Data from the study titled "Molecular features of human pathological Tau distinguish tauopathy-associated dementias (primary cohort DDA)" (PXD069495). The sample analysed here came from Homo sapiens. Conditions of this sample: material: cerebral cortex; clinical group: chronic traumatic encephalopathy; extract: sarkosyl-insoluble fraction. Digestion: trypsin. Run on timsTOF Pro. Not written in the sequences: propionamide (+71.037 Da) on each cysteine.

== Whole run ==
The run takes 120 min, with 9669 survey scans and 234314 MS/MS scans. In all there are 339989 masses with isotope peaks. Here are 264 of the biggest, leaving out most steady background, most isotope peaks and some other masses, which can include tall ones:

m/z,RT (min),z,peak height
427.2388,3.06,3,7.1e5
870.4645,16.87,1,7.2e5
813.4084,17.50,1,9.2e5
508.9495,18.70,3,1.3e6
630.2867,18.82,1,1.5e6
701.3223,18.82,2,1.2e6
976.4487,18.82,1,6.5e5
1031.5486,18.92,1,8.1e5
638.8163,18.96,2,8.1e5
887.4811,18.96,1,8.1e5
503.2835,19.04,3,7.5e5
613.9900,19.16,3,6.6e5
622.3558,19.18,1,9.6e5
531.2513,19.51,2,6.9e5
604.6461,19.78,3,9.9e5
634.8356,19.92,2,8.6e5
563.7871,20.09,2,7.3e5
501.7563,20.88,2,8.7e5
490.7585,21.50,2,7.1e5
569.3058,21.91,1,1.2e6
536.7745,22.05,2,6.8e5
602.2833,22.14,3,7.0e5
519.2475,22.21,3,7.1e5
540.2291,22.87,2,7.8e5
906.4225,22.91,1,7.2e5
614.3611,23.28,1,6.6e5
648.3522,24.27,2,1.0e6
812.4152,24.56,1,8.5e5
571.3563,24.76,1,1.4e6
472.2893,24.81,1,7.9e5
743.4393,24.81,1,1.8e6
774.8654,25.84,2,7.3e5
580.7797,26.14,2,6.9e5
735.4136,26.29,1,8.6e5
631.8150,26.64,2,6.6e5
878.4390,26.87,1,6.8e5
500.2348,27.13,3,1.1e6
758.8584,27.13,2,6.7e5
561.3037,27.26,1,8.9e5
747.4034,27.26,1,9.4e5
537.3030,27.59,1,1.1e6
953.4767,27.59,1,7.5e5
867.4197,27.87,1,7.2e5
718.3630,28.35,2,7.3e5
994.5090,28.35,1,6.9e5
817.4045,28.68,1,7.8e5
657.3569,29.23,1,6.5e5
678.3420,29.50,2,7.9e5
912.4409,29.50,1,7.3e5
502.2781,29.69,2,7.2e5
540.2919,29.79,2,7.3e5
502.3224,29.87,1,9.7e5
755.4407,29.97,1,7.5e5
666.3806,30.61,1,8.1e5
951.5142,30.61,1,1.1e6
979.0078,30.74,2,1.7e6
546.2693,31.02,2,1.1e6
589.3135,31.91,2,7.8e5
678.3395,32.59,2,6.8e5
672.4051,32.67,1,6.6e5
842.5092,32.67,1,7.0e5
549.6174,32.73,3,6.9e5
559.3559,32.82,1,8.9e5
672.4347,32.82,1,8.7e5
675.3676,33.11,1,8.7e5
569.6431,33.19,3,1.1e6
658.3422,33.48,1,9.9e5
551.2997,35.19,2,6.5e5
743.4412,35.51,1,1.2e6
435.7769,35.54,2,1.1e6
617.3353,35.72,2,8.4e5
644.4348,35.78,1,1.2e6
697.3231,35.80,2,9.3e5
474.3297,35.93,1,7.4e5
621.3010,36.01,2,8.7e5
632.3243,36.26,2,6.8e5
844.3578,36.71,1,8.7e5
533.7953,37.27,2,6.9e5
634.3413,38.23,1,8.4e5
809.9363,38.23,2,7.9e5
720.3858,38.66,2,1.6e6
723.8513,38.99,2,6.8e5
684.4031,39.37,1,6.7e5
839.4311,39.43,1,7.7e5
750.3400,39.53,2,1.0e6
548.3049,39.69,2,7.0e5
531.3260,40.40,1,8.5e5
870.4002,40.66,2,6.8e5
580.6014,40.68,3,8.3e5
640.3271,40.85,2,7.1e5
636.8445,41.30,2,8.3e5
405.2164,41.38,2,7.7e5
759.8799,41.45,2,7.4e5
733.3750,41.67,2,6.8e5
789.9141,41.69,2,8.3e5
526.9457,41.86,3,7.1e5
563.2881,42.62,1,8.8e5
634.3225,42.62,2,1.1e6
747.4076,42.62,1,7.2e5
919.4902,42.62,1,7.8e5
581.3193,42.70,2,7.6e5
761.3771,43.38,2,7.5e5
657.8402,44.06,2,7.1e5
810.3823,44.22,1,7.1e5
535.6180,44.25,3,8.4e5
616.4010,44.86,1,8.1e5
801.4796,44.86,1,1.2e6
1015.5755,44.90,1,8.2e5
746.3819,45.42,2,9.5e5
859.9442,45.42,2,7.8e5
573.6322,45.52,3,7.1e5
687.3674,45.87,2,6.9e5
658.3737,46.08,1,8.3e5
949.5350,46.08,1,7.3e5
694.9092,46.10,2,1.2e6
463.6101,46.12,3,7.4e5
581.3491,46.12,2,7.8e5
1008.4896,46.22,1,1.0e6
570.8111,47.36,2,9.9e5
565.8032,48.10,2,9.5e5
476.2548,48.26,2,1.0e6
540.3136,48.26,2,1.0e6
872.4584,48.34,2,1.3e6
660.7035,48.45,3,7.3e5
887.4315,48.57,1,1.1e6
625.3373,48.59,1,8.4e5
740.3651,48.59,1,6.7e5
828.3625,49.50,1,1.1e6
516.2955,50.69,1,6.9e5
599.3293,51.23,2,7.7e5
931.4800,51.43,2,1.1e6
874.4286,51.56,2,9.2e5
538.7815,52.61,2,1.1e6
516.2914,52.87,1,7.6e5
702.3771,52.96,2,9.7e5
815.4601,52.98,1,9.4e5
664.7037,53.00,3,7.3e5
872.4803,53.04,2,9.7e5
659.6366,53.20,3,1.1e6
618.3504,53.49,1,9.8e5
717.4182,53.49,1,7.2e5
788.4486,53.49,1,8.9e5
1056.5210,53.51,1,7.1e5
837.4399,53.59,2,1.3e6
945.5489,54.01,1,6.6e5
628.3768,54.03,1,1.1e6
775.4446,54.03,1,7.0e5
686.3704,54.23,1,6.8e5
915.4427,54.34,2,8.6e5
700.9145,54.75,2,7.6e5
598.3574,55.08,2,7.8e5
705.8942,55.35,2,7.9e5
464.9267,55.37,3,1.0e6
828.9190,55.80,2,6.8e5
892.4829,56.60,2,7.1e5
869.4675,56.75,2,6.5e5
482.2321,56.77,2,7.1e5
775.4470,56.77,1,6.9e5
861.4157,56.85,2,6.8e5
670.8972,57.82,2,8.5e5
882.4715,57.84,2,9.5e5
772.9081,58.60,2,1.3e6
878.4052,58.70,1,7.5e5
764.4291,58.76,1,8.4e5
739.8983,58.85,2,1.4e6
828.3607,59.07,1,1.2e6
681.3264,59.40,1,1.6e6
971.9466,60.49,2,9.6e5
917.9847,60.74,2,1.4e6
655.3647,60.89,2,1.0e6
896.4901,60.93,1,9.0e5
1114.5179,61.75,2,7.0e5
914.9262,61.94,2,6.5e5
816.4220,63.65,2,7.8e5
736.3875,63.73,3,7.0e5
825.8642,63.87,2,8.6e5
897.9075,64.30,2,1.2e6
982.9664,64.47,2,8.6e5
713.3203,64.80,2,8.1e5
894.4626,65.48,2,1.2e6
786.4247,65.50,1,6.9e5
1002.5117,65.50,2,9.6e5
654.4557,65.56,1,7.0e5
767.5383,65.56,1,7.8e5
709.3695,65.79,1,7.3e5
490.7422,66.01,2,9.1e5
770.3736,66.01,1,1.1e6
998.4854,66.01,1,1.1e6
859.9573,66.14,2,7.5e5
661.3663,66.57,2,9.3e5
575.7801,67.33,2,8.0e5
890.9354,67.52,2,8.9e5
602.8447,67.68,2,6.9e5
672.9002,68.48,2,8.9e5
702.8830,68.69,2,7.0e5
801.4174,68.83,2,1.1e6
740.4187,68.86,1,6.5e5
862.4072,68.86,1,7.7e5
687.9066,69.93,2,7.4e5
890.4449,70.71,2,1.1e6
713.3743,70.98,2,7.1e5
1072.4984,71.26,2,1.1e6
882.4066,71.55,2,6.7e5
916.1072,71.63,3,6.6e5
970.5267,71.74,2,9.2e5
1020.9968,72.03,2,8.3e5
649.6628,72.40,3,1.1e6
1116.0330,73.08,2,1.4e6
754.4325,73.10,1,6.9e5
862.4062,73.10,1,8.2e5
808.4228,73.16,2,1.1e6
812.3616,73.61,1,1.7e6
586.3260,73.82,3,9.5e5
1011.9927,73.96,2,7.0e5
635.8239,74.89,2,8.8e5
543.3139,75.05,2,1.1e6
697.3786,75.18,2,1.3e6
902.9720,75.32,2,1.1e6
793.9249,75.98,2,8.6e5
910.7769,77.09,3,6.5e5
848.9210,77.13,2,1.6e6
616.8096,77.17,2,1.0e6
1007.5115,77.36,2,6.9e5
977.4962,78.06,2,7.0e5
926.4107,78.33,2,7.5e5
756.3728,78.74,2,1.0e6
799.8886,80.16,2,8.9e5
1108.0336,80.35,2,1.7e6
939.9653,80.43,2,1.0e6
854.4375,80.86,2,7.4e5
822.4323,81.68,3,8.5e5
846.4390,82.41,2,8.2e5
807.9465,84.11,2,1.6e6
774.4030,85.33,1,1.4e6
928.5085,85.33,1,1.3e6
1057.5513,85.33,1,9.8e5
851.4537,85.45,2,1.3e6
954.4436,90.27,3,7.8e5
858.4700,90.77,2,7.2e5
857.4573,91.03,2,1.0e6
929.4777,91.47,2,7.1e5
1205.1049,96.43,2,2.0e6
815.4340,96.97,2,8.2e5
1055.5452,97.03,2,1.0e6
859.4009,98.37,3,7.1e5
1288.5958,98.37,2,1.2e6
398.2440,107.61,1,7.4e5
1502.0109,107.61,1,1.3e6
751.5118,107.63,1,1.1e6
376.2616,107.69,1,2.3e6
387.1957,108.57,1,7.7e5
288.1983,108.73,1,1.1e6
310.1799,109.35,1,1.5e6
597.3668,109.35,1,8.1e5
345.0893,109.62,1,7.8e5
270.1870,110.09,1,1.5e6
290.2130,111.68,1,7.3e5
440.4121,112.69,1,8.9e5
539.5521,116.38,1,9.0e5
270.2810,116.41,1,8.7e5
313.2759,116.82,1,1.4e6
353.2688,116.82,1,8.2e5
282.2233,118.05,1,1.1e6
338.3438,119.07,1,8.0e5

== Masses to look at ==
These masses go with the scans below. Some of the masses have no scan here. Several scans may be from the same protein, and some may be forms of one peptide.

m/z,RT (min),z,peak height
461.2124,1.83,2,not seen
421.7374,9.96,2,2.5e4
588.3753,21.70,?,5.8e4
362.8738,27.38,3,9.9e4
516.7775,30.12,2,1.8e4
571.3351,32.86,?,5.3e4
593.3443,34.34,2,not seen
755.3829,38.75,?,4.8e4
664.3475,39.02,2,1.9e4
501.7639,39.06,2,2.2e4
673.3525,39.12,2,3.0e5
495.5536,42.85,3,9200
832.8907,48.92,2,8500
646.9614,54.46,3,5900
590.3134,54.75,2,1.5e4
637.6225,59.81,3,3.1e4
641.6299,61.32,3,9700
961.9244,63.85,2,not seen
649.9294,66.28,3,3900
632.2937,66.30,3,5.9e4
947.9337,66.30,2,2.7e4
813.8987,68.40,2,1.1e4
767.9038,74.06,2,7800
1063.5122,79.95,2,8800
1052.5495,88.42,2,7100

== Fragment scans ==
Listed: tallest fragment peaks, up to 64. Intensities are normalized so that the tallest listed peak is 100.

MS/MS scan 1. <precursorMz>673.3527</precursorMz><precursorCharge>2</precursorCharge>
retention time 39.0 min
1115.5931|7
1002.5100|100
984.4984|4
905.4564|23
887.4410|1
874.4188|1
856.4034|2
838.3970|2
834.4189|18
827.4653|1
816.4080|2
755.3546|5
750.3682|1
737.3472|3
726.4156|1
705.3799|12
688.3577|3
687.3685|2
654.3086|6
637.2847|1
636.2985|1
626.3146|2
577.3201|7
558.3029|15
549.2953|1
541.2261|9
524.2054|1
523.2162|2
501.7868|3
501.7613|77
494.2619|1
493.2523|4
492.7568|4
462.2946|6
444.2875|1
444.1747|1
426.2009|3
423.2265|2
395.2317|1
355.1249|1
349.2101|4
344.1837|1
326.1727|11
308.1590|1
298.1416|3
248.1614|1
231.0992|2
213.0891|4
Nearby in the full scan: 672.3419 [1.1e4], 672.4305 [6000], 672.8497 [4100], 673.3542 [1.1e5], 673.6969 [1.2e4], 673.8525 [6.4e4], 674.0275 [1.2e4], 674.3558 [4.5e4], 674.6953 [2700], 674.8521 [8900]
Potential peptides:
  ETLPAEQDLTTK (99%)
From: Proteasome subunit alpha type-1 (PSMA1, P25786)
Annotated peaks:
- 1002.5100: y9+
- 501.7613: y9++
- 905.4564: y8+
- 834.4189: y7+
- 558.3029: y10++
- 705.3799: y6+
- 326.1727: b3-H2O+
- 541.2261: internal PAEQD
- 1115.5931: y10+
- 577.3201: y5+
- 654.3086: internal PAEQDL
- 462.2946: y4+
- 349.2101: y3+
- 984.4984: y9-H2O+
- 493.2523: y9-NH3++
- 213.0891: b2-H2O+
- 492.7568: y9-H2O++
- 426.2009: internal PAEQ
- 298.1416: internal PAE
- 688.3577: y6-NH3+
- 816.4080: y7-H2O+
- 231.0992: b2+
- 423.2265: b4-H2O+
- 687.3685: y6-H2O+
- 248.1614: y2+
- 887.4410: y8-H2O+
- 444.1747: internal AEQD
- 494.2619: b5-H2O+
- 344.1837: b3+
- 549.2953: y10-H2O++
- 444.2875: y4-H2O+

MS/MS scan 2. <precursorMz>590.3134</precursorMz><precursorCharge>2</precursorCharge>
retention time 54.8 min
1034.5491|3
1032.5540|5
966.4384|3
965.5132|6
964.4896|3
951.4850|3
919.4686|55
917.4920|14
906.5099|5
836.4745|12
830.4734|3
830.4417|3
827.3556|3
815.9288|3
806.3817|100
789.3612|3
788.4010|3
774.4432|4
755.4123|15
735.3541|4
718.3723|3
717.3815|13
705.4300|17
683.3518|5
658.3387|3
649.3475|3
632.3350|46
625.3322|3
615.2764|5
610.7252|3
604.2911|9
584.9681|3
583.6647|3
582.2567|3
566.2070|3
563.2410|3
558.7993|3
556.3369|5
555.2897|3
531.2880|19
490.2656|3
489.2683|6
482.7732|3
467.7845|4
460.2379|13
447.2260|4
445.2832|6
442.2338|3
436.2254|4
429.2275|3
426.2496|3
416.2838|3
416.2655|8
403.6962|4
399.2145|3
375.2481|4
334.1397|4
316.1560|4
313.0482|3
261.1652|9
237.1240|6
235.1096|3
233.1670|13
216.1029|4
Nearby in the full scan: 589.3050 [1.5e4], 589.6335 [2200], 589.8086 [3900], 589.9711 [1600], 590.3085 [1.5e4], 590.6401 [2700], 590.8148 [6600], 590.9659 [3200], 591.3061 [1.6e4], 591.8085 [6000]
Potential peptides:
  FLICTDVAAR (99%)
From: ATP-dependent RNA helicase DDX1 (DDX1, Q92499)
Annotated peaks:
- 806.3817: y7+
- 919.4686: y8+
- 632.3350: y6+
- 531.2880: y5+
- 460.2379: y8++
- 233.1670: a2+
- 416.2655: y4+
- 1032.5540: y9+
- 403.6962: y7++
- 789.3612: y7-NH3+
- 649.3475: b5+

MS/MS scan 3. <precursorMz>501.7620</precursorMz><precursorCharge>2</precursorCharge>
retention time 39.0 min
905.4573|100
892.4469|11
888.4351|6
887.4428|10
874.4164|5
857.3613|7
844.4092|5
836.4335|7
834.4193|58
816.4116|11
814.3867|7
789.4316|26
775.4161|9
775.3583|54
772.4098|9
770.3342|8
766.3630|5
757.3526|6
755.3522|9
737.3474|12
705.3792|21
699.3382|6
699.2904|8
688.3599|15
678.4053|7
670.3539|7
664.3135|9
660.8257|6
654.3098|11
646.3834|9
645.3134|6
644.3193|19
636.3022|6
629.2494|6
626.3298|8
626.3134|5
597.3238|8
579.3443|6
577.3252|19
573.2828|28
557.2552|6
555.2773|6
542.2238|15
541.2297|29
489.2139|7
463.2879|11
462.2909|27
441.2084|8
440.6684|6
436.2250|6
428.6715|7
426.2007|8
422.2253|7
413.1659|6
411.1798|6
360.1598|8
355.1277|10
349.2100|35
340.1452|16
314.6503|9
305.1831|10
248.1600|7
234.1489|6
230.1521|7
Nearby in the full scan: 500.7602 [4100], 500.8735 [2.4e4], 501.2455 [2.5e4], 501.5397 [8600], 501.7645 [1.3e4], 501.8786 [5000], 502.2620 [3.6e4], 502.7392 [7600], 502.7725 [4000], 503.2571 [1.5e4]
Against scan 1, this peptide measures about 343.18 Da lighter. Recurring here: that scan's y2+, y3+, y4+, y5+, y6+, y7+ and y8+.
Potential peptides:
  PAEQDLTTK (99%)
From: Proteasome subunit alpha type-1 (PSMA1, P25786)
Annotated peaks:
- 905.4573: y8+
- 834.4193: y7+
- 349.2100: y3+
- 541.2297: b5+
- 462.2909: y4+
- 705.3792: y6+
- 577.3252: y5+
- 688.3599: y6-NH3+
- 737.3474: b7-H2O+
- 816.4116: y7-H2O+
- 654.3098: b6+
- 887.4428: y8-H2O+
- 755.3522: b7+
- 426.2007: b4+
- 248.1600: y2+
- 230.1521: y2-H2O+
- 636.3022: b6-H2O+
- 888.4351: y8-NH3+
- 626.3134: a6+

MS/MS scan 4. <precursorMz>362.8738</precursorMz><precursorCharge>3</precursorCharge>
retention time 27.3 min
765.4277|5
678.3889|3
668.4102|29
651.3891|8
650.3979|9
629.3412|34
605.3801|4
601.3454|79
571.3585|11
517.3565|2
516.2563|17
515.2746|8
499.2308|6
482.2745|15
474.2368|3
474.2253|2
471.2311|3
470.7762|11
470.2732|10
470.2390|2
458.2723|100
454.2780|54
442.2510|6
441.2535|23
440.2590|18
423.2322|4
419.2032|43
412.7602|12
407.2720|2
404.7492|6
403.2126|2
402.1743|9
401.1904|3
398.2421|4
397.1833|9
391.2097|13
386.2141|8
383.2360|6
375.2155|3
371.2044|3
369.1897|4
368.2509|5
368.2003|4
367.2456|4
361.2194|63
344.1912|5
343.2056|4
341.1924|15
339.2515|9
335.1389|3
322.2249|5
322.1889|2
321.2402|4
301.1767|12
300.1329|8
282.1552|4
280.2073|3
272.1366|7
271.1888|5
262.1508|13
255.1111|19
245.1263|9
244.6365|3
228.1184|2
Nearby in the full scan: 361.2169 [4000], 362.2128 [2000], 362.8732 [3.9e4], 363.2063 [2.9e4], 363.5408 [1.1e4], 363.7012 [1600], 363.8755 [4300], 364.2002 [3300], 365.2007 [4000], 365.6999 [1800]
Potential peptides:
  FDRPLPVSR (99%)
From: Proteasome subunit alpha type-1 (PSMA1, P25786)
Annotated peaks:
- 458.2723: y4+
- 601.3454: a5+
- 361.2194: y3+
- 419.2032: b3+
- 629.3412: b5+
- 668.4102: y6+
- 440.2590: y4-H2O+
- 516.2563: b4+
- 482.2745: internal DRPL
- 262.1508: y2+
- 391.2097: a3+
- 412.7602: y7++
- 571.3585: y5+
- 470.7762: y8++ M+1
- 470.2732: y8++
- 650.3979: y6-H2O+
- 245.1263: y2-NH3+
- 402.1743: b3-NH3+
- 651.3891: y6-NH3+
- 272.1366: internal DR
- 499.2308: b4-NH3+
- 344.1912: y3-NH3+
- 343.2056: y3-H2O+
- 369.1897: internal DRP
- 367.2456: internal RPL
- 401.1904: b3-H2O+

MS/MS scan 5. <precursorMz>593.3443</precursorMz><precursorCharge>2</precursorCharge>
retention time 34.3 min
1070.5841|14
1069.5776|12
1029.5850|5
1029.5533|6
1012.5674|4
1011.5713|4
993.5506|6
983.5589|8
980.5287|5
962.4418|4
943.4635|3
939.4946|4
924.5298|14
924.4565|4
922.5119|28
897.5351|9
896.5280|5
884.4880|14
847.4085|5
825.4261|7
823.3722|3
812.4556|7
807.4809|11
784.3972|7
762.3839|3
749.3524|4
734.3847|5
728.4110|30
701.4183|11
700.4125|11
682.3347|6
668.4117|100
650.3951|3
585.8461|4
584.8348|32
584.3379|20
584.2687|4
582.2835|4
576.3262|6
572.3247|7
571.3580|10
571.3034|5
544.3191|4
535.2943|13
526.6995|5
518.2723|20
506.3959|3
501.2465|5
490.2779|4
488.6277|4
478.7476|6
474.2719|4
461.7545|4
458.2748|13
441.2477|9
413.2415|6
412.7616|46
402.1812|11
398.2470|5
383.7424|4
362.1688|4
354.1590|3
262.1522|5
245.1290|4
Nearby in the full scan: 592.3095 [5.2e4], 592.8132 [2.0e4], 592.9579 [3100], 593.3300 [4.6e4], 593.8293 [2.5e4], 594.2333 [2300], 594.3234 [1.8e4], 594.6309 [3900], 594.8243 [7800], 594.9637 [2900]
Compared with scan 4, the neutral mass is about 99.07 Da heavier. Recurring here: scan 4's y2+, y4+, y5+, y6+ and y7++. Shifted by that mass: that scan's b3+ to 518.2723 (b4+ here), b5+ to 728.4110 (b6+ here).
Potential peptides:
  VFDRPLPVSR (99%)
From: Proteasome subunit alpha type-1 (PSMA1, P25786)
Annotated peaks:
- 668.4117: y6+
- 412.7616: y7++
- 584.8348: p-NH3++
- 728.4110: b6+
- 922.5119: y8-NH3+
- 584.3379: p-H2O++
- 518.2723: b4+
- 1070.5841: y9-NH3+ M+1
- 924.5298: b8+
- 458.2748: y4+
- 535.2943: y9-NH3++
- 1069.5776: y9-NH3+
- 700.4125: a6+
- 807.4809: y7-NH3+
- 571.3580: y5+
- 441.2477: y4-NH3+
- 993.5506: b9-H2O+
- 413.2415: b7++
- 262.1522: y2+
- 501.2465: b4-NH3+
- 1012.5674: b9+ M+1
- 490.2779: a4+
- 461.7545: y8-NH3++
- 1011.5713: b9+
- 362.1688: b3+
- 245.1290: y2-NH3+
- 650.3951: y6-H2O+

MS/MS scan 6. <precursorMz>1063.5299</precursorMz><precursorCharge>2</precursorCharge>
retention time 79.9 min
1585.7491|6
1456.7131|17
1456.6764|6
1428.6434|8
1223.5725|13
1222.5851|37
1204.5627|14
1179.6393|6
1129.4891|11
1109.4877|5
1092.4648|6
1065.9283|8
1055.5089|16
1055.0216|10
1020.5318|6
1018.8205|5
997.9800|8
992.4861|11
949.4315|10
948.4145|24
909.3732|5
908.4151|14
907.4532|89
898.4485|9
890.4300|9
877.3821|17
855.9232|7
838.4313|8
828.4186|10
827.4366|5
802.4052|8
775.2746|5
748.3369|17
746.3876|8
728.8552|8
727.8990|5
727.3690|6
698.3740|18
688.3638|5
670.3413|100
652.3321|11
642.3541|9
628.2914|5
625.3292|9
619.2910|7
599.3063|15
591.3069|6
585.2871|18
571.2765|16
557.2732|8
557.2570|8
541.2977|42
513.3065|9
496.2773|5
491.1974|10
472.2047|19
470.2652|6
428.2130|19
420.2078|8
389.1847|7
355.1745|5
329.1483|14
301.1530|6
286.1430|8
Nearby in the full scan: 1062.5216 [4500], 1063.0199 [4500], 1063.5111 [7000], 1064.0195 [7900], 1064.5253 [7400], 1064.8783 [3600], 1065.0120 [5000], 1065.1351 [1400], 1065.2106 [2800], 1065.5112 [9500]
Potential peptides: no reliable match

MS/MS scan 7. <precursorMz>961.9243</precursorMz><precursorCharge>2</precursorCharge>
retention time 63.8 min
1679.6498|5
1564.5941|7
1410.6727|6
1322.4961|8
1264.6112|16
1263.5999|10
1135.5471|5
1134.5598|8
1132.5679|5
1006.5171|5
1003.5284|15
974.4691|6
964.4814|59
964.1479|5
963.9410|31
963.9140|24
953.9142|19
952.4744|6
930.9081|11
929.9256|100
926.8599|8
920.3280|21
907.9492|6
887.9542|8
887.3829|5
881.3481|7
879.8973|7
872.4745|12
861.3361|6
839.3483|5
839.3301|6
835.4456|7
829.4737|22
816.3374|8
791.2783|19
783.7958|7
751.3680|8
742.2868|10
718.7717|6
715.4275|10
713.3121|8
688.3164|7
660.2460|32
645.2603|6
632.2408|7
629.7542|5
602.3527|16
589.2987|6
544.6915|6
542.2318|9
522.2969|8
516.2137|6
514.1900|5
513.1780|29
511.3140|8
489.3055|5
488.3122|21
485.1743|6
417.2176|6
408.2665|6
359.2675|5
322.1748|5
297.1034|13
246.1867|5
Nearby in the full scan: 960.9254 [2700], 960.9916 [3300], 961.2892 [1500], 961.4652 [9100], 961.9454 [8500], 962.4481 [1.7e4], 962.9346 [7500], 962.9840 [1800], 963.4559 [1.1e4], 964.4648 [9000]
Potential peptides:
  (fo)-HMSEFMECNLNELVK (85%)
  another sequence or form (15%)
From: Proteasome subunit alpha type-1 (PSMA1, P25786)
Annotated peaks:
- 660.2460: b5+
- 513.1780: b4+
- 829.4737: y7+
- 488.3122: y4+
- 920.3280: b7+
- 791.2783: b6+
- 602.3527: y5+
- 1264.6112: y10+ M+1
- 1003.5284: y8+
- 297.1034: b2+
- 1263.5999: y10+
- 715.4275: y6+
- 1564.5941: b12+
- 839.3301: b13++
- 1410.6727: y11+
- 1132.5679: y9+
- 359.2675: y3+

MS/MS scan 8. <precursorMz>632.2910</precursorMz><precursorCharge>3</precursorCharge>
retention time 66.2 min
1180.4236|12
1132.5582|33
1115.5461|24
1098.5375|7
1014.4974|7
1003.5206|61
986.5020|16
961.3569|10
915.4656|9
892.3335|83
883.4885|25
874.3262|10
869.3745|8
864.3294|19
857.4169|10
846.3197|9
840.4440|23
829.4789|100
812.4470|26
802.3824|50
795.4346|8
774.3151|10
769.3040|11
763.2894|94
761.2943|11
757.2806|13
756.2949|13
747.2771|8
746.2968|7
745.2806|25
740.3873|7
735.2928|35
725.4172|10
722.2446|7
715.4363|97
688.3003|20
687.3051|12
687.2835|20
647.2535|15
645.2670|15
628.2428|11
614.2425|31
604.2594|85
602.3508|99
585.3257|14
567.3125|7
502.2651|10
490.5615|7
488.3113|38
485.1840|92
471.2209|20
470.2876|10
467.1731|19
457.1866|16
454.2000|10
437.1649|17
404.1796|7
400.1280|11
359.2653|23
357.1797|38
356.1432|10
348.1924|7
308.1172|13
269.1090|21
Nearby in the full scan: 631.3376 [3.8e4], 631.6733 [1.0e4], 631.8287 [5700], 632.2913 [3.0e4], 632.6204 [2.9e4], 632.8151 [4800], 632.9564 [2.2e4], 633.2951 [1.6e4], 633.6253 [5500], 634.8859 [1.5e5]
Against scan 7, the neutral mass is about 27.98 Da lighter. Recurring here: that scan's y3+, y4+, y5+, y6+, y7+, y8+ and y9+. Shifted by that mass: scan 7's b4+ to 485.1840, b6+ to 763.2894, b7+ to 892.3335.
Potential peptides:
  HMSEFMECNLNELVK (99%)
From: Proteasome subunit alpha type-1 (PSMA1, P25786)
Annotated peaks:
- 829.4789: y7+
- 602.3508: y5+
- 715.4363: y6+
- 763.2894: b6+
- 485.1840: b4+
- 892.3335: b7+
- 1003.5206: y8+
- 488.3113: y4+
- 357.1797: internal LNE
- 735.2928: a6+
- 1132.5582: y9+
- 614.2425: b5-H2O+
- 812.4470: y7-NH3+
- 745.2806: b6-H2O+
- 1115.5461: y9-NH3+
- 359.2653: y3+
- 269.1090: b2+
- 471.2209: internal NLNE
- 467.1731: b4-H2O+
- 986.5020: y8-NH3+
- 457.1866: a4+
- 647.2535: b10++
- 585.3257: y5-NH3+
- 1180.4236: b9+
- 502.2651: y8++
- 874.3262: b7-H2O+
- 356.1432: b3+

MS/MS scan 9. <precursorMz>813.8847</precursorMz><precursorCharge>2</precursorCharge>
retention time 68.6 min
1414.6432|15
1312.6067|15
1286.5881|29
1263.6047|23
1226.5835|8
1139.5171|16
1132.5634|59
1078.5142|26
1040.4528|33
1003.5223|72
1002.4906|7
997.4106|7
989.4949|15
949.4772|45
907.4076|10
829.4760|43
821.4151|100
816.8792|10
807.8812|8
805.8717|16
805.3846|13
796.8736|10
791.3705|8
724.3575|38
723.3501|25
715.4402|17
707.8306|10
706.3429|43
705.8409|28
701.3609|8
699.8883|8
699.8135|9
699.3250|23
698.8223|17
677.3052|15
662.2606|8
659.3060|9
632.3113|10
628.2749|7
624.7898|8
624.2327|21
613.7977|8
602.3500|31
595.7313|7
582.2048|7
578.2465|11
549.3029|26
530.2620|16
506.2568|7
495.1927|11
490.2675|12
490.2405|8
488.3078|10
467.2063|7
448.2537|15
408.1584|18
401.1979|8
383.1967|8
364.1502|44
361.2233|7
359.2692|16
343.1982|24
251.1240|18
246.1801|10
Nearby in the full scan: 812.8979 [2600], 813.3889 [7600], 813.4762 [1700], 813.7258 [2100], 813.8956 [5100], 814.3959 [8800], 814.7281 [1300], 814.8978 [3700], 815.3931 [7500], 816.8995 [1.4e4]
Relative to scan 8, this peptide measures about 268.10 Da lighter. Shared peaks include that scan's y3+, y4+, y5+, y6+, y7+, y8+ and y9+. Moved by the same mass: scan 8's b6+ to 495.1927 (b4+ here), b7+ to 624.2327 (b5+ here).
Potential peptides:
  SEFMECNLNELVK (99%)
From: Proteasome subunit alpha type-1 (PSMA1, P25786)
Annotated peaks:
- 1003.5223: y8+
- 1132.5634: y9+
- 364.1502: b3+
- 706.3429: y11++ M+1
- 829.4760: y7+
- 602.3500: y5+
- 705.8409: y11++
- 1263.6047: y10+
- 624.2327: b5+
- 408.1584: internal EFM
- 715.4402: y6+
- 359.2692: y3+
- 495.1927: b4+
- 632.3113: y10++
- 488.3078: y4+
- 246.1801: y2+
- 582.2048: internal FMEC

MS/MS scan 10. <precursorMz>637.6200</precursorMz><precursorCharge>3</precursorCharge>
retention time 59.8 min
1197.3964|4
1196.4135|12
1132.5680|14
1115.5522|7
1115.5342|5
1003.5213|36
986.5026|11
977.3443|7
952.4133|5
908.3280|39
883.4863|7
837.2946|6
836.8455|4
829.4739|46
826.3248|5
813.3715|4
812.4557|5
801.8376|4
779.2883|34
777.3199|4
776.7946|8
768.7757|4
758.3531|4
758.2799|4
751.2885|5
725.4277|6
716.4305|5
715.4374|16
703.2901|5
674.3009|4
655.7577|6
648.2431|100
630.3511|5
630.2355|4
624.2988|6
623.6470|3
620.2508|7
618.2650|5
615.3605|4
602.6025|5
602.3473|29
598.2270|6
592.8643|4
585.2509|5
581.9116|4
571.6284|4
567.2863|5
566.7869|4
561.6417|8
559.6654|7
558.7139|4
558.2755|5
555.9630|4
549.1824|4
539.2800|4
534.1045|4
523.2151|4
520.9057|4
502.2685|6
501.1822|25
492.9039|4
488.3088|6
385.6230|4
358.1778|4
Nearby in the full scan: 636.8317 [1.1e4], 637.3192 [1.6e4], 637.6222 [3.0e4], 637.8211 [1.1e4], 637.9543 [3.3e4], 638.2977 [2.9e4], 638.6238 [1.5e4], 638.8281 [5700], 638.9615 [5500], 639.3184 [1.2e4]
Compared with scan 8, the neutral mass is about 15.99 Da heavier. The peaks in common include that scan's y4+, y5+, y6+, y7+, y8+, y8++ and y9+. Moved by the same mass: scan 8's b4+ to 501.1822, b6+ to 779.2883, b7+ to 908.3280, b9+ to 1196.4135.
Potential peptides:
  HM(ox)SEFMECNLNELVK (99%)
From: Proteasome subunit alpha type-1 (PSMA1, P25786)
Annotated peaks:
- 648.2431: b5+
- 829.4739: y7+
- 908.3280: b7+
- 1003.5213: y8+
- 779.2883: b6+
- 602.3473: y5+
- 501.1822: b4+
- 715.4374: y6+
- 1132.5680: y9+
- 1196.4135: b9+
- 986.5026: y8-NH3+
- 776.7946: b12++
- 620.2508: a5+
- 488.3088: y4+
- 502.2685: y8++
- 1115.5342: y9-NH3+
- 558.2755: y9-NH3++
- 751.2885: a6+
- 567.2863: y9++ M+1
- 812.4557: y7-NH3+
- 549.1824: internal MECN
- 566.7869: y9++
- 630.2355: b5-H2O+

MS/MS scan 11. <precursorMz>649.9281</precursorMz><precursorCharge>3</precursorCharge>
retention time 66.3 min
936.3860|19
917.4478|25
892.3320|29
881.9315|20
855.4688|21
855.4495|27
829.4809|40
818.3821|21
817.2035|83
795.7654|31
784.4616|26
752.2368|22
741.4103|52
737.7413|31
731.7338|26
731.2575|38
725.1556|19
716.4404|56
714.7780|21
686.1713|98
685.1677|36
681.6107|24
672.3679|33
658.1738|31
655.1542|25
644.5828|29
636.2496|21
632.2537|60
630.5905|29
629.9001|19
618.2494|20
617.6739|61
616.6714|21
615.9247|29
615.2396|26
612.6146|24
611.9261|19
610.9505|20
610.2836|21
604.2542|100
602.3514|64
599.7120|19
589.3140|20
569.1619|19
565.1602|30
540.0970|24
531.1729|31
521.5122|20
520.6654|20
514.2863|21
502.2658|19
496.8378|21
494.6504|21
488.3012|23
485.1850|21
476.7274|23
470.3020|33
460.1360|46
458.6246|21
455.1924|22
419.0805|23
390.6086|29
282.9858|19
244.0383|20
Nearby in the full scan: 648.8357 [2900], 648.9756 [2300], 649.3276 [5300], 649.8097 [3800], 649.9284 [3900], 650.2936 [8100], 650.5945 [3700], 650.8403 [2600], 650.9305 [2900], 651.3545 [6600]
Potential peptides:
  HMSEFMECNLNELVK and an iron(III) ion in place of three protons (+52.911 Da), position not fixed by the fragments (40%)
  another sequence or form (60%)
From: Proteasome subunit alpha type-1 (PSMA1, P25786), if the peptide is right
Annotated peaks:
- 604.2542: a5+
- 602.3514: y5+
- 632.2537: b5+
- 829.4809: y7+
- 470.3020: y4-H2O+
- 892.3320: b14-H2O++
- 488.3012: y4+
- 485.1850: b4+
- 502.2658: y8++

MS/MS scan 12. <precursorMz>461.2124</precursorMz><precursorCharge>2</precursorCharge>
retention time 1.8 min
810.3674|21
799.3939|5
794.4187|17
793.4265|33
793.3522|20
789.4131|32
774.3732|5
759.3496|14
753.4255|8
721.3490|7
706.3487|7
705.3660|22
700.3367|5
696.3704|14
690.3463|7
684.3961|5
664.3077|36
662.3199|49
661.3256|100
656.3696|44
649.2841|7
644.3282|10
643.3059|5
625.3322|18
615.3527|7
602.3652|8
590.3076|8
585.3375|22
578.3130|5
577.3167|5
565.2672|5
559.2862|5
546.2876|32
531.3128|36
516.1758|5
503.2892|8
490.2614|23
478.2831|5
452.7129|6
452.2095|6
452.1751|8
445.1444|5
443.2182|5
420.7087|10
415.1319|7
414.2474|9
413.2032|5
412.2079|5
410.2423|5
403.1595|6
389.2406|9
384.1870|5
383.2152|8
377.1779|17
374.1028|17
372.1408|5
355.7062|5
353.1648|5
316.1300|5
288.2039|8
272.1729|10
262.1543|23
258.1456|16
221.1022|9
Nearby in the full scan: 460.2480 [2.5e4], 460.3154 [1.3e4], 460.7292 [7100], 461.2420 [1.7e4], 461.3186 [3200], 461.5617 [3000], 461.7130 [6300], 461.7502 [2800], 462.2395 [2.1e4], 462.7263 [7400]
Potential peptides:
  QECLDSR (90%)
From: Proteasome subunit alpha type-1 (PSMA1, P25786)
Annotated peaks:
- 664.3077: y5+
- 490.2614: y4+
- 262.1543: y2+
- 793.3522: y6+
- 377.1779: y3+
- 415.1319: b3-NH3+

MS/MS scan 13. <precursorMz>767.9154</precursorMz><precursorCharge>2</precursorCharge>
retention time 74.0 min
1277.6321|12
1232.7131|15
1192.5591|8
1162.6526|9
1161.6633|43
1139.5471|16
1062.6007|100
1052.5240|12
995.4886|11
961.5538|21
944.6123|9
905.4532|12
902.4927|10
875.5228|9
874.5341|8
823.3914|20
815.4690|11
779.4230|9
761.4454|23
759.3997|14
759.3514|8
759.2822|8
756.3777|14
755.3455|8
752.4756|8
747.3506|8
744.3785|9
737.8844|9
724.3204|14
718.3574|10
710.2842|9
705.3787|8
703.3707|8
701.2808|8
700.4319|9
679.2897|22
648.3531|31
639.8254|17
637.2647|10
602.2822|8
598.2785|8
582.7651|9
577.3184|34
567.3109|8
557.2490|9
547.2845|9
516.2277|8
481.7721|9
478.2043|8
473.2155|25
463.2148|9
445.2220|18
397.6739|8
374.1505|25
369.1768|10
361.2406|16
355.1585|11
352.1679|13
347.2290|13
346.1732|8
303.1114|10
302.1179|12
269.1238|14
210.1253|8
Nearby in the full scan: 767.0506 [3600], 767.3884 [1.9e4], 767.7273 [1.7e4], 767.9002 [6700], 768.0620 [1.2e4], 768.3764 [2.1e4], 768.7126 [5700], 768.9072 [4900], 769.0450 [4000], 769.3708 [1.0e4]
Potential peptides:
  AGCAVTSLLASELTK (99%)
From: Protein diaphanous homolog 1 (DIAPH1, O60610)
Annotated peaks:
- 1062.6007: y10+
- 1161.6633: y11+
- 577.3184: y5+
- 648.3531: y6+
- 374.1505: b4+
- 473.2155: b5+
- 761.4454: y7+
- 961.5538: y9+
- 445.2220: a5+
- 361.2406: y3+
- 1232.7131: y12+
- 756.3777: b8-H2O+
- 759.3997: p-NH3++
- 303.1114: b3+
- 874.5341: y8+

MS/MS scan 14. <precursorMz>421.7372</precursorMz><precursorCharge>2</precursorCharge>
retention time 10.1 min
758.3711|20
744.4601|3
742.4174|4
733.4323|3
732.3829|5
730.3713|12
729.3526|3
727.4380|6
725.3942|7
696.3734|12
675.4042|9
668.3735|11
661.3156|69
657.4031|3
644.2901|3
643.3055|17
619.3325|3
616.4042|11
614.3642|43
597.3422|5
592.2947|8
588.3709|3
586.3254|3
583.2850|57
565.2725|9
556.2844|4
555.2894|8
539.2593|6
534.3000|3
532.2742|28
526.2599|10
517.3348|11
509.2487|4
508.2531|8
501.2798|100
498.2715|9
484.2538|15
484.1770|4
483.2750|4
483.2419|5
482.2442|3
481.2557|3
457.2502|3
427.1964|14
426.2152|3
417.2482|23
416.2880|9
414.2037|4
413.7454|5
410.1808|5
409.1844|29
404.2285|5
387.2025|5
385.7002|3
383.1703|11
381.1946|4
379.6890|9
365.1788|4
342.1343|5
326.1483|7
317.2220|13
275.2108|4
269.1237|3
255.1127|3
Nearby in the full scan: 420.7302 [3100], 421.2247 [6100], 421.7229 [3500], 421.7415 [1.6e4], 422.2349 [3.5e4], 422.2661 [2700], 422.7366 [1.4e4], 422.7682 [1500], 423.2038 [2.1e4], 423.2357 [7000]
Potential peptides:
  QGS(-h2o)ATVGLK (65%)
  another sequence or form (35%)
From: Proteasome subunit alpha type-1 (PSMA1, P25786), if the peptide is right
Annotated peaks:
- 583.2850: b7+
- 409.1844: b5-H2O+
- 427.1964: b5+
- 317.2220: y3+
- 696.3734: b8+
- 668.3735: a8+
- 517.3348: y5+
- 526.2599: b6+
- 416.2880: y4+
- 565.2725: b7-H2O+
- 498.2715: a6+
- 508.2531: b6-H2O+
- 555.2894: a7+
- 326.1483: b4+
- 509.2487: b6-NH3+
- 588.3709: y6+
- 657.4031: y7+
- 255.1127: b3+

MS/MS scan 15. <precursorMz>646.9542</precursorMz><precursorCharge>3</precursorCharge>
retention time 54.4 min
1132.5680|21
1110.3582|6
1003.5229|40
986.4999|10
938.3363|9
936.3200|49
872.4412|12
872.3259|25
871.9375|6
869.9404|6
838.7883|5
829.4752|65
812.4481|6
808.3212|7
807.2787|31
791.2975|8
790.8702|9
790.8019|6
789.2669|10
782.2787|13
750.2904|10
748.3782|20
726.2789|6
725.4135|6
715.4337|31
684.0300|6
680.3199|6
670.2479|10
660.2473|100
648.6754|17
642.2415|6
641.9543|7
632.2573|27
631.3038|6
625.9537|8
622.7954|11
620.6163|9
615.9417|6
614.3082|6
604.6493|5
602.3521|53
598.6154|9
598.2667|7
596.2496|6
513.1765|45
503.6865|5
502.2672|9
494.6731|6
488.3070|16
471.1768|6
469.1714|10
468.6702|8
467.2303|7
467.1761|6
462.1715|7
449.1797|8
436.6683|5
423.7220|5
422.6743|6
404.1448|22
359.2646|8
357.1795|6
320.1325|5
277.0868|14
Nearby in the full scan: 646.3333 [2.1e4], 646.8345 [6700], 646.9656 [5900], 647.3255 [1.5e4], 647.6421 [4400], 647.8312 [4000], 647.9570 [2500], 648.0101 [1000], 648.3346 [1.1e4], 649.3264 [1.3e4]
Against scan 7, the neutral mass is about 16.01 Da heavier. Recurring here: that scan's b5+, y3+, y4+, y5+, y6+, y7+, y8+ and y9+. Shifted by that mass: scan 7's b6+ to 807.2787, b7+ to 936.3200.
Potential peptides:
  (fo)-HMSEFM(ox)ECNLNELVK (65%)
  HMS(fo)EFM(ox)ECNLNELVK (15%)
  another sequence or form (20%)
From: Proteasome subunit alpha type-1 (PSMA1, P25786), if the peptide is right
Annotated peaks, taking the likeliest candidate:
- 660.2473: b5+
- 829.4752: y7+
- 602.3521: y5+
- 936.3200: b7+
- 513.1765: b4+
- 1003.5229: y8+
- 807.2787: b6+
- 715.4337: y6+
- 872.3259: b7-CH4SO+
- 404.1448: b6++
- 1132.5680: y9+
- 488.3070: y4+
- 277.0868: internal M(ox)E
- 782.2787: b12-NH3++
- 789.2669: b6-H2O+
- 986.4999: y8-NH3+
- 502.2672: y8++
- 359.2646: y3+
- 791.2975: b12++ M+1
- 468.6702: b7++
- 790.8019: b12++
- 726.2789: b11++
- 357.1795: internal LNE
- 812.4481: y7-NH3+
- 631.3038: y10-H2O++
- 642.2415: b5-H2O+
- 1110.3582: b8+

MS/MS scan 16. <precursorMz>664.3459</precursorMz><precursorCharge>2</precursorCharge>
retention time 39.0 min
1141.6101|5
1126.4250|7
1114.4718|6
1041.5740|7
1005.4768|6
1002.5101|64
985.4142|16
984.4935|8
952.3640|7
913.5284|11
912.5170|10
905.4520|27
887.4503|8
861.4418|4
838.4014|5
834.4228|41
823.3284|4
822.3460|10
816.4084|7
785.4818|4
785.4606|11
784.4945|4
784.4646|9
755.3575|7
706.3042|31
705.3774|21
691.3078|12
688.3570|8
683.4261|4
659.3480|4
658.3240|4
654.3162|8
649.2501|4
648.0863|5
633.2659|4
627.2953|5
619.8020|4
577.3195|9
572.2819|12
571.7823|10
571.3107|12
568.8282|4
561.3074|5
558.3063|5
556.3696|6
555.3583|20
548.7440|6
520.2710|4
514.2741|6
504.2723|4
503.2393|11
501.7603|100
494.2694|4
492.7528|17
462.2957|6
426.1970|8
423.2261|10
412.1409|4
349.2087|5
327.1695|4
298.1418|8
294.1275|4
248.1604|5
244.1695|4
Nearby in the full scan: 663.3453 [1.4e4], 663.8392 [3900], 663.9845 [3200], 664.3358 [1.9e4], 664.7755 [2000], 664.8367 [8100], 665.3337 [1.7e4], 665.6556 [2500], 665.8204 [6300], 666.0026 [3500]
Against scan 1, this peptide measures about 18.01 Da lighter. Recurring here: that scan's y4+, y5+, y6+, y7+, y8+, y9+, y9++ and y10++.
Potential peptides:
  (pyro)-ETLPAEQDLTTK (75%)
  another sequence or form (25%)
From: Proteasome subunit alpha type-1 (PSMA1, P25786), if the peptide is right
Annotated peaks:
- 501.7603: y9++
- 1002.5101: y9+
- 834.4228: y7+
- 905.4520: y8+
- 705.3774: y6+
- 492.7528: y9-H2O++
- 423.2261: b4+
- 577.3195: y5+
- 298.1418: internal PAE
- 887.4503: y8-H2O+
- 426.1970: internal PAEQ
- 688.3570: y6-NH3+
- 984.4935: y9-H2O+
- 816.4084: y7-H2O+
- 462.2957: y4+
- 558.3063: y10++
- 349.2087: y3+
- 248.1604: y2+
- 494.2694: b5+

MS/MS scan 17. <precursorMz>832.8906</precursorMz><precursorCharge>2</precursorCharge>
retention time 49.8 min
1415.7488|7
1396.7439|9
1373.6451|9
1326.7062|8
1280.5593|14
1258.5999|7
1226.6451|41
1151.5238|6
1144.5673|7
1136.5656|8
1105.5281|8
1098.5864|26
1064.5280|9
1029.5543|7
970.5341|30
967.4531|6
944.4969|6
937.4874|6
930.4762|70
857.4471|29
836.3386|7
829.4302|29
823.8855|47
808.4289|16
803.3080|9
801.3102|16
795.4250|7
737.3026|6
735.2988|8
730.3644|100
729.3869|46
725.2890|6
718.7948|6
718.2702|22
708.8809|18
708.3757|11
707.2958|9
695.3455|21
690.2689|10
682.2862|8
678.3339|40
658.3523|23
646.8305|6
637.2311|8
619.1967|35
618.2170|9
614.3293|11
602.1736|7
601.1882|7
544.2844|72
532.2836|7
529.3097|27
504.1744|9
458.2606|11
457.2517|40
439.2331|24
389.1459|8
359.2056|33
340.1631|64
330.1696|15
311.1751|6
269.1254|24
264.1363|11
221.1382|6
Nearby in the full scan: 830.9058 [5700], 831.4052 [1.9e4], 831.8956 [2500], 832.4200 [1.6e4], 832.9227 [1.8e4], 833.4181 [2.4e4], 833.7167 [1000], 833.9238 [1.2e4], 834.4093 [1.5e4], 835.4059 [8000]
Potential peptides:
  QYDNDVTVWSPQGR (99%)
From: Proteasome subunit alpha type-1 (PSMA1, P25786)
Annotated peaks:
- 730.3644: y6+
- 544.2844: y5+
- 930.4762: y8+
- 823.8855: p-H2O++
- 678.3339: y12-H2O++
- 457.2517: y4+
- 619.1967: b5-NH3+
- 829.4302: y7+
- 718.2702: b6-NH3+
- 264.1363: a2+
- 1373.6451: y12+
- 504.1744: b4-NH3+
- 707.2958: a6+
- 618.2170: b5-H2O+
- 735.2988: b6+
- 389.1459: b3-H2O+
- 836.3386: b7+
- 1258.5999: y11+
- 1029.5543: y9+
- 1144.5673: y10+

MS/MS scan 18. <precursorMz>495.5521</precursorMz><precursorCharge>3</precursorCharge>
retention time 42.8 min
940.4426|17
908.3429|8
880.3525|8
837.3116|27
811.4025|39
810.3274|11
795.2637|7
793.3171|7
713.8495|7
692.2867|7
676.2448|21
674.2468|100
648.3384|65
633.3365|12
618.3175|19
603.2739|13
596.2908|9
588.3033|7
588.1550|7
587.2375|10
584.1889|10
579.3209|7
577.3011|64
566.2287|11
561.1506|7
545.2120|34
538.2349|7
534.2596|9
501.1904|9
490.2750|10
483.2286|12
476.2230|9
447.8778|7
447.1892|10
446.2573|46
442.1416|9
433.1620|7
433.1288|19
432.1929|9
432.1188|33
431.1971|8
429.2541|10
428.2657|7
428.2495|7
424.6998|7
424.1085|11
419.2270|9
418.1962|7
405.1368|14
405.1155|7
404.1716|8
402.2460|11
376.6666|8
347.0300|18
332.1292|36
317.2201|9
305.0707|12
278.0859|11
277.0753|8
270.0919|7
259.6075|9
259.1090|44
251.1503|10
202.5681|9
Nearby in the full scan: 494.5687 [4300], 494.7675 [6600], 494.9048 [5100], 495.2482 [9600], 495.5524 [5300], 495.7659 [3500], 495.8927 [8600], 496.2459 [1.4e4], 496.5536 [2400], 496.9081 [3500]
Potential peptides: unassigned

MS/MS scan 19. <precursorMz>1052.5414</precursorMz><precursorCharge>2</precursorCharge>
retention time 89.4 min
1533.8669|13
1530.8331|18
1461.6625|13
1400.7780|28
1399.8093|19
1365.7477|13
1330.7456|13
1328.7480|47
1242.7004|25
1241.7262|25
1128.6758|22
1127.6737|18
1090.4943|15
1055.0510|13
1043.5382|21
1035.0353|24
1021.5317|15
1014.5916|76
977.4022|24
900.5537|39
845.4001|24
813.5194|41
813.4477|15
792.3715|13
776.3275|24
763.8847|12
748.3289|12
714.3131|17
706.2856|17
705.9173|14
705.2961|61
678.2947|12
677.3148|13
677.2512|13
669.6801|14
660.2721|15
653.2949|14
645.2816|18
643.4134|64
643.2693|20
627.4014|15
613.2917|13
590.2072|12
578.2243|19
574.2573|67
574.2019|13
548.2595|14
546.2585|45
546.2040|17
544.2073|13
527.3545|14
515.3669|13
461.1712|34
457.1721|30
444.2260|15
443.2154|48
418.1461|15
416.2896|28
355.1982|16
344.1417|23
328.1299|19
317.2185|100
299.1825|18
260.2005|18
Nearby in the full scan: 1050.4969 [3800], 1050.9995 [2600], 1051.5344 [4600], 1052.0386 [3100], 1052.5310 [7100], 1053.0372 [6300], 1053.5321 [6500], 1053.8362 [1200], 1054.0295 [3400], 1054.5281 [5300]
Potential peptides:
  VMDDIMASNLNSAVQVVGLK (99%)
From: Armadillo repeat-containing X-linked protein 2 (ARMCX2, Q7L311)
Annotated peaks:
- 317.2185: y3+
- 1014.5916: y10+
- 574.2573: b5+
- 643.4134: y6+
- 705.2961: b6+
- 1328.7480: y13+
- 546.2585: a5+
- 813.5194: y8+
- 900.5537: y9+
- 461.1712: b4+
- 416.2896: y4+
- 1241.7262: y12+
- 776.3275: b7+
- 977.4022: b9+
- 1128.6758: y11+ M+1
- 1043.5382: p-H2O++
- 328.1299: b3-H2O+
- 1399.8093: y14+
- 260.2005: y2+
- 1127.6737: y11+
- 1530.8331: y15+
- 813.4477: y16-H2O++
- 1090.4943: b10+
- 1461.6625: b14+

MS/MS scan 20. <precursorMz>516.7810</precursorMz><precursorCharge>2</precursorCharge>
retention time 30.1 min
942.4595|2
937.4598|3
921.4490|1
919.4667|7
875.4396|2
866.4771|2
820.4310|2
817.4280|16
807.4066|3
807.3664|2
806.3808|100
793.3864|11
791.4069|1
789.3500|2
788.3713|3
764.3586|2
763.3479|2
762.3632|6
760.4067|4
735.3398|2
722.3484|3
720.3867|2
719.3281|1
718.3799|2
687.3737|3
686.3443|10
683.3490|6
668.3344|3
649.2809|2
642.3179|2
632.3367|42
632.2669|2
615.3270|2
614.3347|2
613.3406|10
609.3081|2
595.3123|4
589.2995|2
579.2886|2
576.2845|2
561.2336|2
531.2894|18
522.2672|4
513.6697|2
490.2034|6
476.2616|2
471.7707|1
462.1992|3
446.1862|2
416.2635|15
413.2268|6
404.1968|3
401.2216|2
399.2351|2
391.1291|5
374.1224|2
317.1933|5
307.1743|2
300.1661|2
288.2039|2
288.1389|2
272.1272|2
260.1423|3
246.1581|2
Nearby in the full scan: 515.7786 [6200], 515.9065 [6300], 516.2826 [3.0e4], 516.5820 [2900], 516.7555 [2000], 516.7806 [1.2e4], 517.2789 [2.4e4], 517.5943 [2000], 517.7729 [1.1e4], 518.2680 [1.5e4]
Relative to scan 2, the neutral mass is about 147.06 Da lighter. The peaks in common include that scan's y4+, y5+, y6+, y7+ and y8+.
Potential peptides:
  LICTDVAAR (95%)
From: ATP-dependent RNA helicase DDX1 (DDX1, Q92499) (or a close relative)
Annotated peaks:
- 806.3808: y7+
- 632.3367: y6+
- 531.2894: y5+
- 416.2635: y4+
- 919.4667: y8+
- 317.1933: y3+
- 391.1291: internal CTD
- 260.1423: internal IC-CO
- 788.3713: y7-H2O+
- 300.1661: y3-NH3+
- 246.1581: y2+
- 789.3500: y7-NH3+
- 288.1389: internal IC
- 399.2351: y4-NH3+
- 401.2216: b3+

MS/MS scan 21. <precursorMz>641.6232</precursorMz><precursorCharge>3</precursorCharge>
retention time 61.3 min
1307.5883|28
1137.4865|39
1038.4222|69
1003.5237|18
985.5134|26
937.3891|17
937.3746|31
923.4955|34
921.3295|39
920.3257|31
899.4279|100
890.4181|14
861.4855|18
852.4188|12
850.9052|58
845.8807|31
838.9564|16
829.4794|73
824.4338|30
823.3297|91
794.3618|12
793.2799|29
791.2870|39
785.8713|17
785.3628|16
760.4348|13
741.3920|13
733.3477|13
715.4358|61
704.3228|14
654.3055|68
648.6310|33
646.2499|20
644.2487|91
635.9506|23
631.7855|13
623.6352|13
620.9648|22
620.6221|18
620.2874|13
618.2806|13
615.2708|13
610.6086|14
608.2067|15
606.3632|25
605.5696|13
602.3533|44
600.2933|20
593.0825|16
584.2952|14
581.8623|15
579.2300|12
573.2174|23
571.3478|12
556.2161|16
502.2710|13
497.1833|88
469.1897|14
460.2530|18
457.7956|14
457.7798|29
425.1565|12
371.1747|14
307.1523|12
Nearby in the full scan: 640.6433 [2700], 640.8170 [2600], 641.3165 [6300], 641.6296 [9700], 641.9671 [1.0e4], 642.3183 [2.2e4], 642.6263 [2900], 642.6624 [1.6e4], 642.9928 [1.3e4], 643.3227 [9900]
Potential peptides:
  (fo)-HMSEFMECNLNELVK (20%)
  HMS(fo)EFMECNLNELVK (10%)
  another sequence or form (70%)
From: Proteasome subunit alpha type-1 (PSMA1, P25786), if the peptide is right
Annotated peaks, taking the likeliest candidate:
- 829.4794: y7+
- 715.4358: y6+
- 602.3533: y5+
- 791.2870: b6+
- 920.3257: b7+
- 985.5134: y8-H2O+
- 635.9506: p-NH3+++
- 1003.5237: y8+
- 502.2710: y8++

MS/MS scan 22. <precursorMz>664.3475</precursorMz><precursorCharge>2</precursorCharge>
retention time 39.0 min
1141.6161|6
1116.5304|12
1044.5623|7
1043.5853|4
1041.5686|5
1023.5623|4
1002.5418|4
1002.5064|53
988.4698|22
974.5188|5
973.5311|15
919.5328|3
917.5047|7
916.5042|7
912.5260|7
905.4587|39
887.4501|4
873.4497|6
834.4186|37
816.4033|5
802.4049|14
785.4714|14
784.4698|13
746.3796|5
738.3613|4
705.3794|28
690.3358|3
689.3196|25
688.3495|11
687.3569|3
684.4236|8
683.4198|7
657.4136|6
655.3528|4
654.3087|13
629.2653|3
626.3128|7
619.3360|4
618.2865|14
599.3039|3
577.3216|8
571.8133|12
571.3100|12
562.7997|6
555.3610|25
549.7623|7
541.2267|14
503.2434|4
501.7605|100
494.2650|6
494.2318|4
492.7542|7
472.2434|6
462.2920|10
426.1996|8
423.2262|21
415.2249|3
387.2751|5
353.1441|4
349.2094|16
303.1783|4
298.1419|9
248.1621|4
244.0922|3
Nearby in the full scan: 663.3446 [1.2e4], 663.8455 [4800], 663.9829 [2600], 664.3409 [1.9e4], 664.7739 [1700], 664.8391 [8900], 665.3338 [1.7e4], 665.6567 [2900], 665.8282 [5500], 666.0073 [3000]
Against scan 1, the neutral mass is about 18.01 Da lighter. Shared peaks include that scan's y3+, y4+, y5+, y6+, y7+, y8+, y9+ and y9++.
Potential peptides:
  (pyro)-ETLPAEQDLTTK (70%)
  another sequence or form (30%)
From: Proteasome subunit alpha type-1 (PSMA1, P25786), if the peptide is right
Annotated peaks:
- 501.7605: y9++
- 1002.5064: y9+
- 905.4587: y8+
- 834.4186: y7+
- 705.3794: y6+
- 423.2262: b4+
- 349.2094: y3+
- 541.2267: internal PAEQD
- 654.3087: internal PAEQDL
- 688.3495: y6-NH3+
- 462.2920: y4+
- 298.1419: internal PAE
- 577.3216: y5+
- 426.1996: internal PAEQ
- 492.7542: y9-H2O++
- 494.2650: b5+
- 816.4033: y7-H2O+
- 248.1621: y2+
- 887.4501: y8-H2O+
- 244.0922: internal QD

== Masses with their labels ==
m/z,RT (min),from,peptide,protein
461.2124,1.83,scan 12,QECLDSR,PSMA1
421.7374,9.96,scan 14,QGS(-h2o)ATVGLK (uncertain),"PSMA1, if the peptide is right"
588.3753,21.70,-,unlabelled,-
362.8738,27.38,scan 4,FDRPLPVSR,PSMA1
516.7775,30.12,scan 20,LICTDVAAR,DDX1 (or a close relative)
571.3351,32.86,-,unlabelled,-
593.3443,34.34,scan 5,VFDRPLPVSR,PSMA1
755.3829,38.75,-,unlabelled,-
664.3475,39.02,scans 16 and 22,(pyro)-ETLPAEQDLTTK (uncertain),"PSMA1, if the peptide is right"
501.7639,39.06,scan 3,PAEQDLTTK,PSMA1
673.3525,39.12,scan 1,ETLPAEQDLTTK,PSMA1
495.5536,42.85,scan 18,unlabelled,-
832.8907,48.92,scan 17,QYDNDVTVWSPQGR,PSMA1
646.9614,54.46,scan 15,(fo)-HMSEFM(ox)ECNLNELVK (uncertain),"PSMA1, if the peptide is right"
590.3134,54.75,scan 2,FLICTDVAAR,DDX1
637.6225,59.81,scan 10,HM(ox)SEFMECNLNELVK,PSMA1
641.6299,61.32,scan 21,(fo)-HMSEFMECNLNELVK (only a guess),"PSMA1, if the peptide is right"
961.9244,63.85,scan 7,(fo)-HMSEFMECNLNELVK,PSMA1
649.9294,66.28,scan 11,"HMSEFMECNLNELVK, carrying an iron(III) ion in place of three protons (+52.911 Da) at an undetermined site (only a guess)","PSMA1, if the peptide is right"
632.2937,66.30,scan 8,HMSEFMECNLNELVK,PSMA1
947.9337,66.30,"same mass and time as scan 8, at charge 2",HMSEFMECNLNELVK,PSMA1
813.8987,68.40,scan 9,SEFMECNLNELVK,PSMA1
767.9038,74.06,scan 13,AGCAVTSLLASELTK,DIAPH1
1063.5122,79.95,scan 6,unlabelled,-
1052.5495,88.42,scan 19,VMDDIMASNLNSAVQVVGLK,ARMCX2

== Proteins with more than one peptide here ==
- Scans 1, 3, 4, 5, 7, 8, 9, 10, 12 and 17: 8 peptides of Proteasome subunit alpha type-1 (PSMA1, P25786). These scans cover residues 5-18, 90-96, 98-107, 175-189 and 197-208 of its 263 residues. Scans 11, 14, 15, 16, 21 and 22 may belong here too.
- Scans 2 and 20: 2 peptides of ATP-dependent RNA helicase DDX1 (DDX1, Q92499). These scans cover residues 568-577 of its 740 residues. 1 of the peptides could also come from a close relative.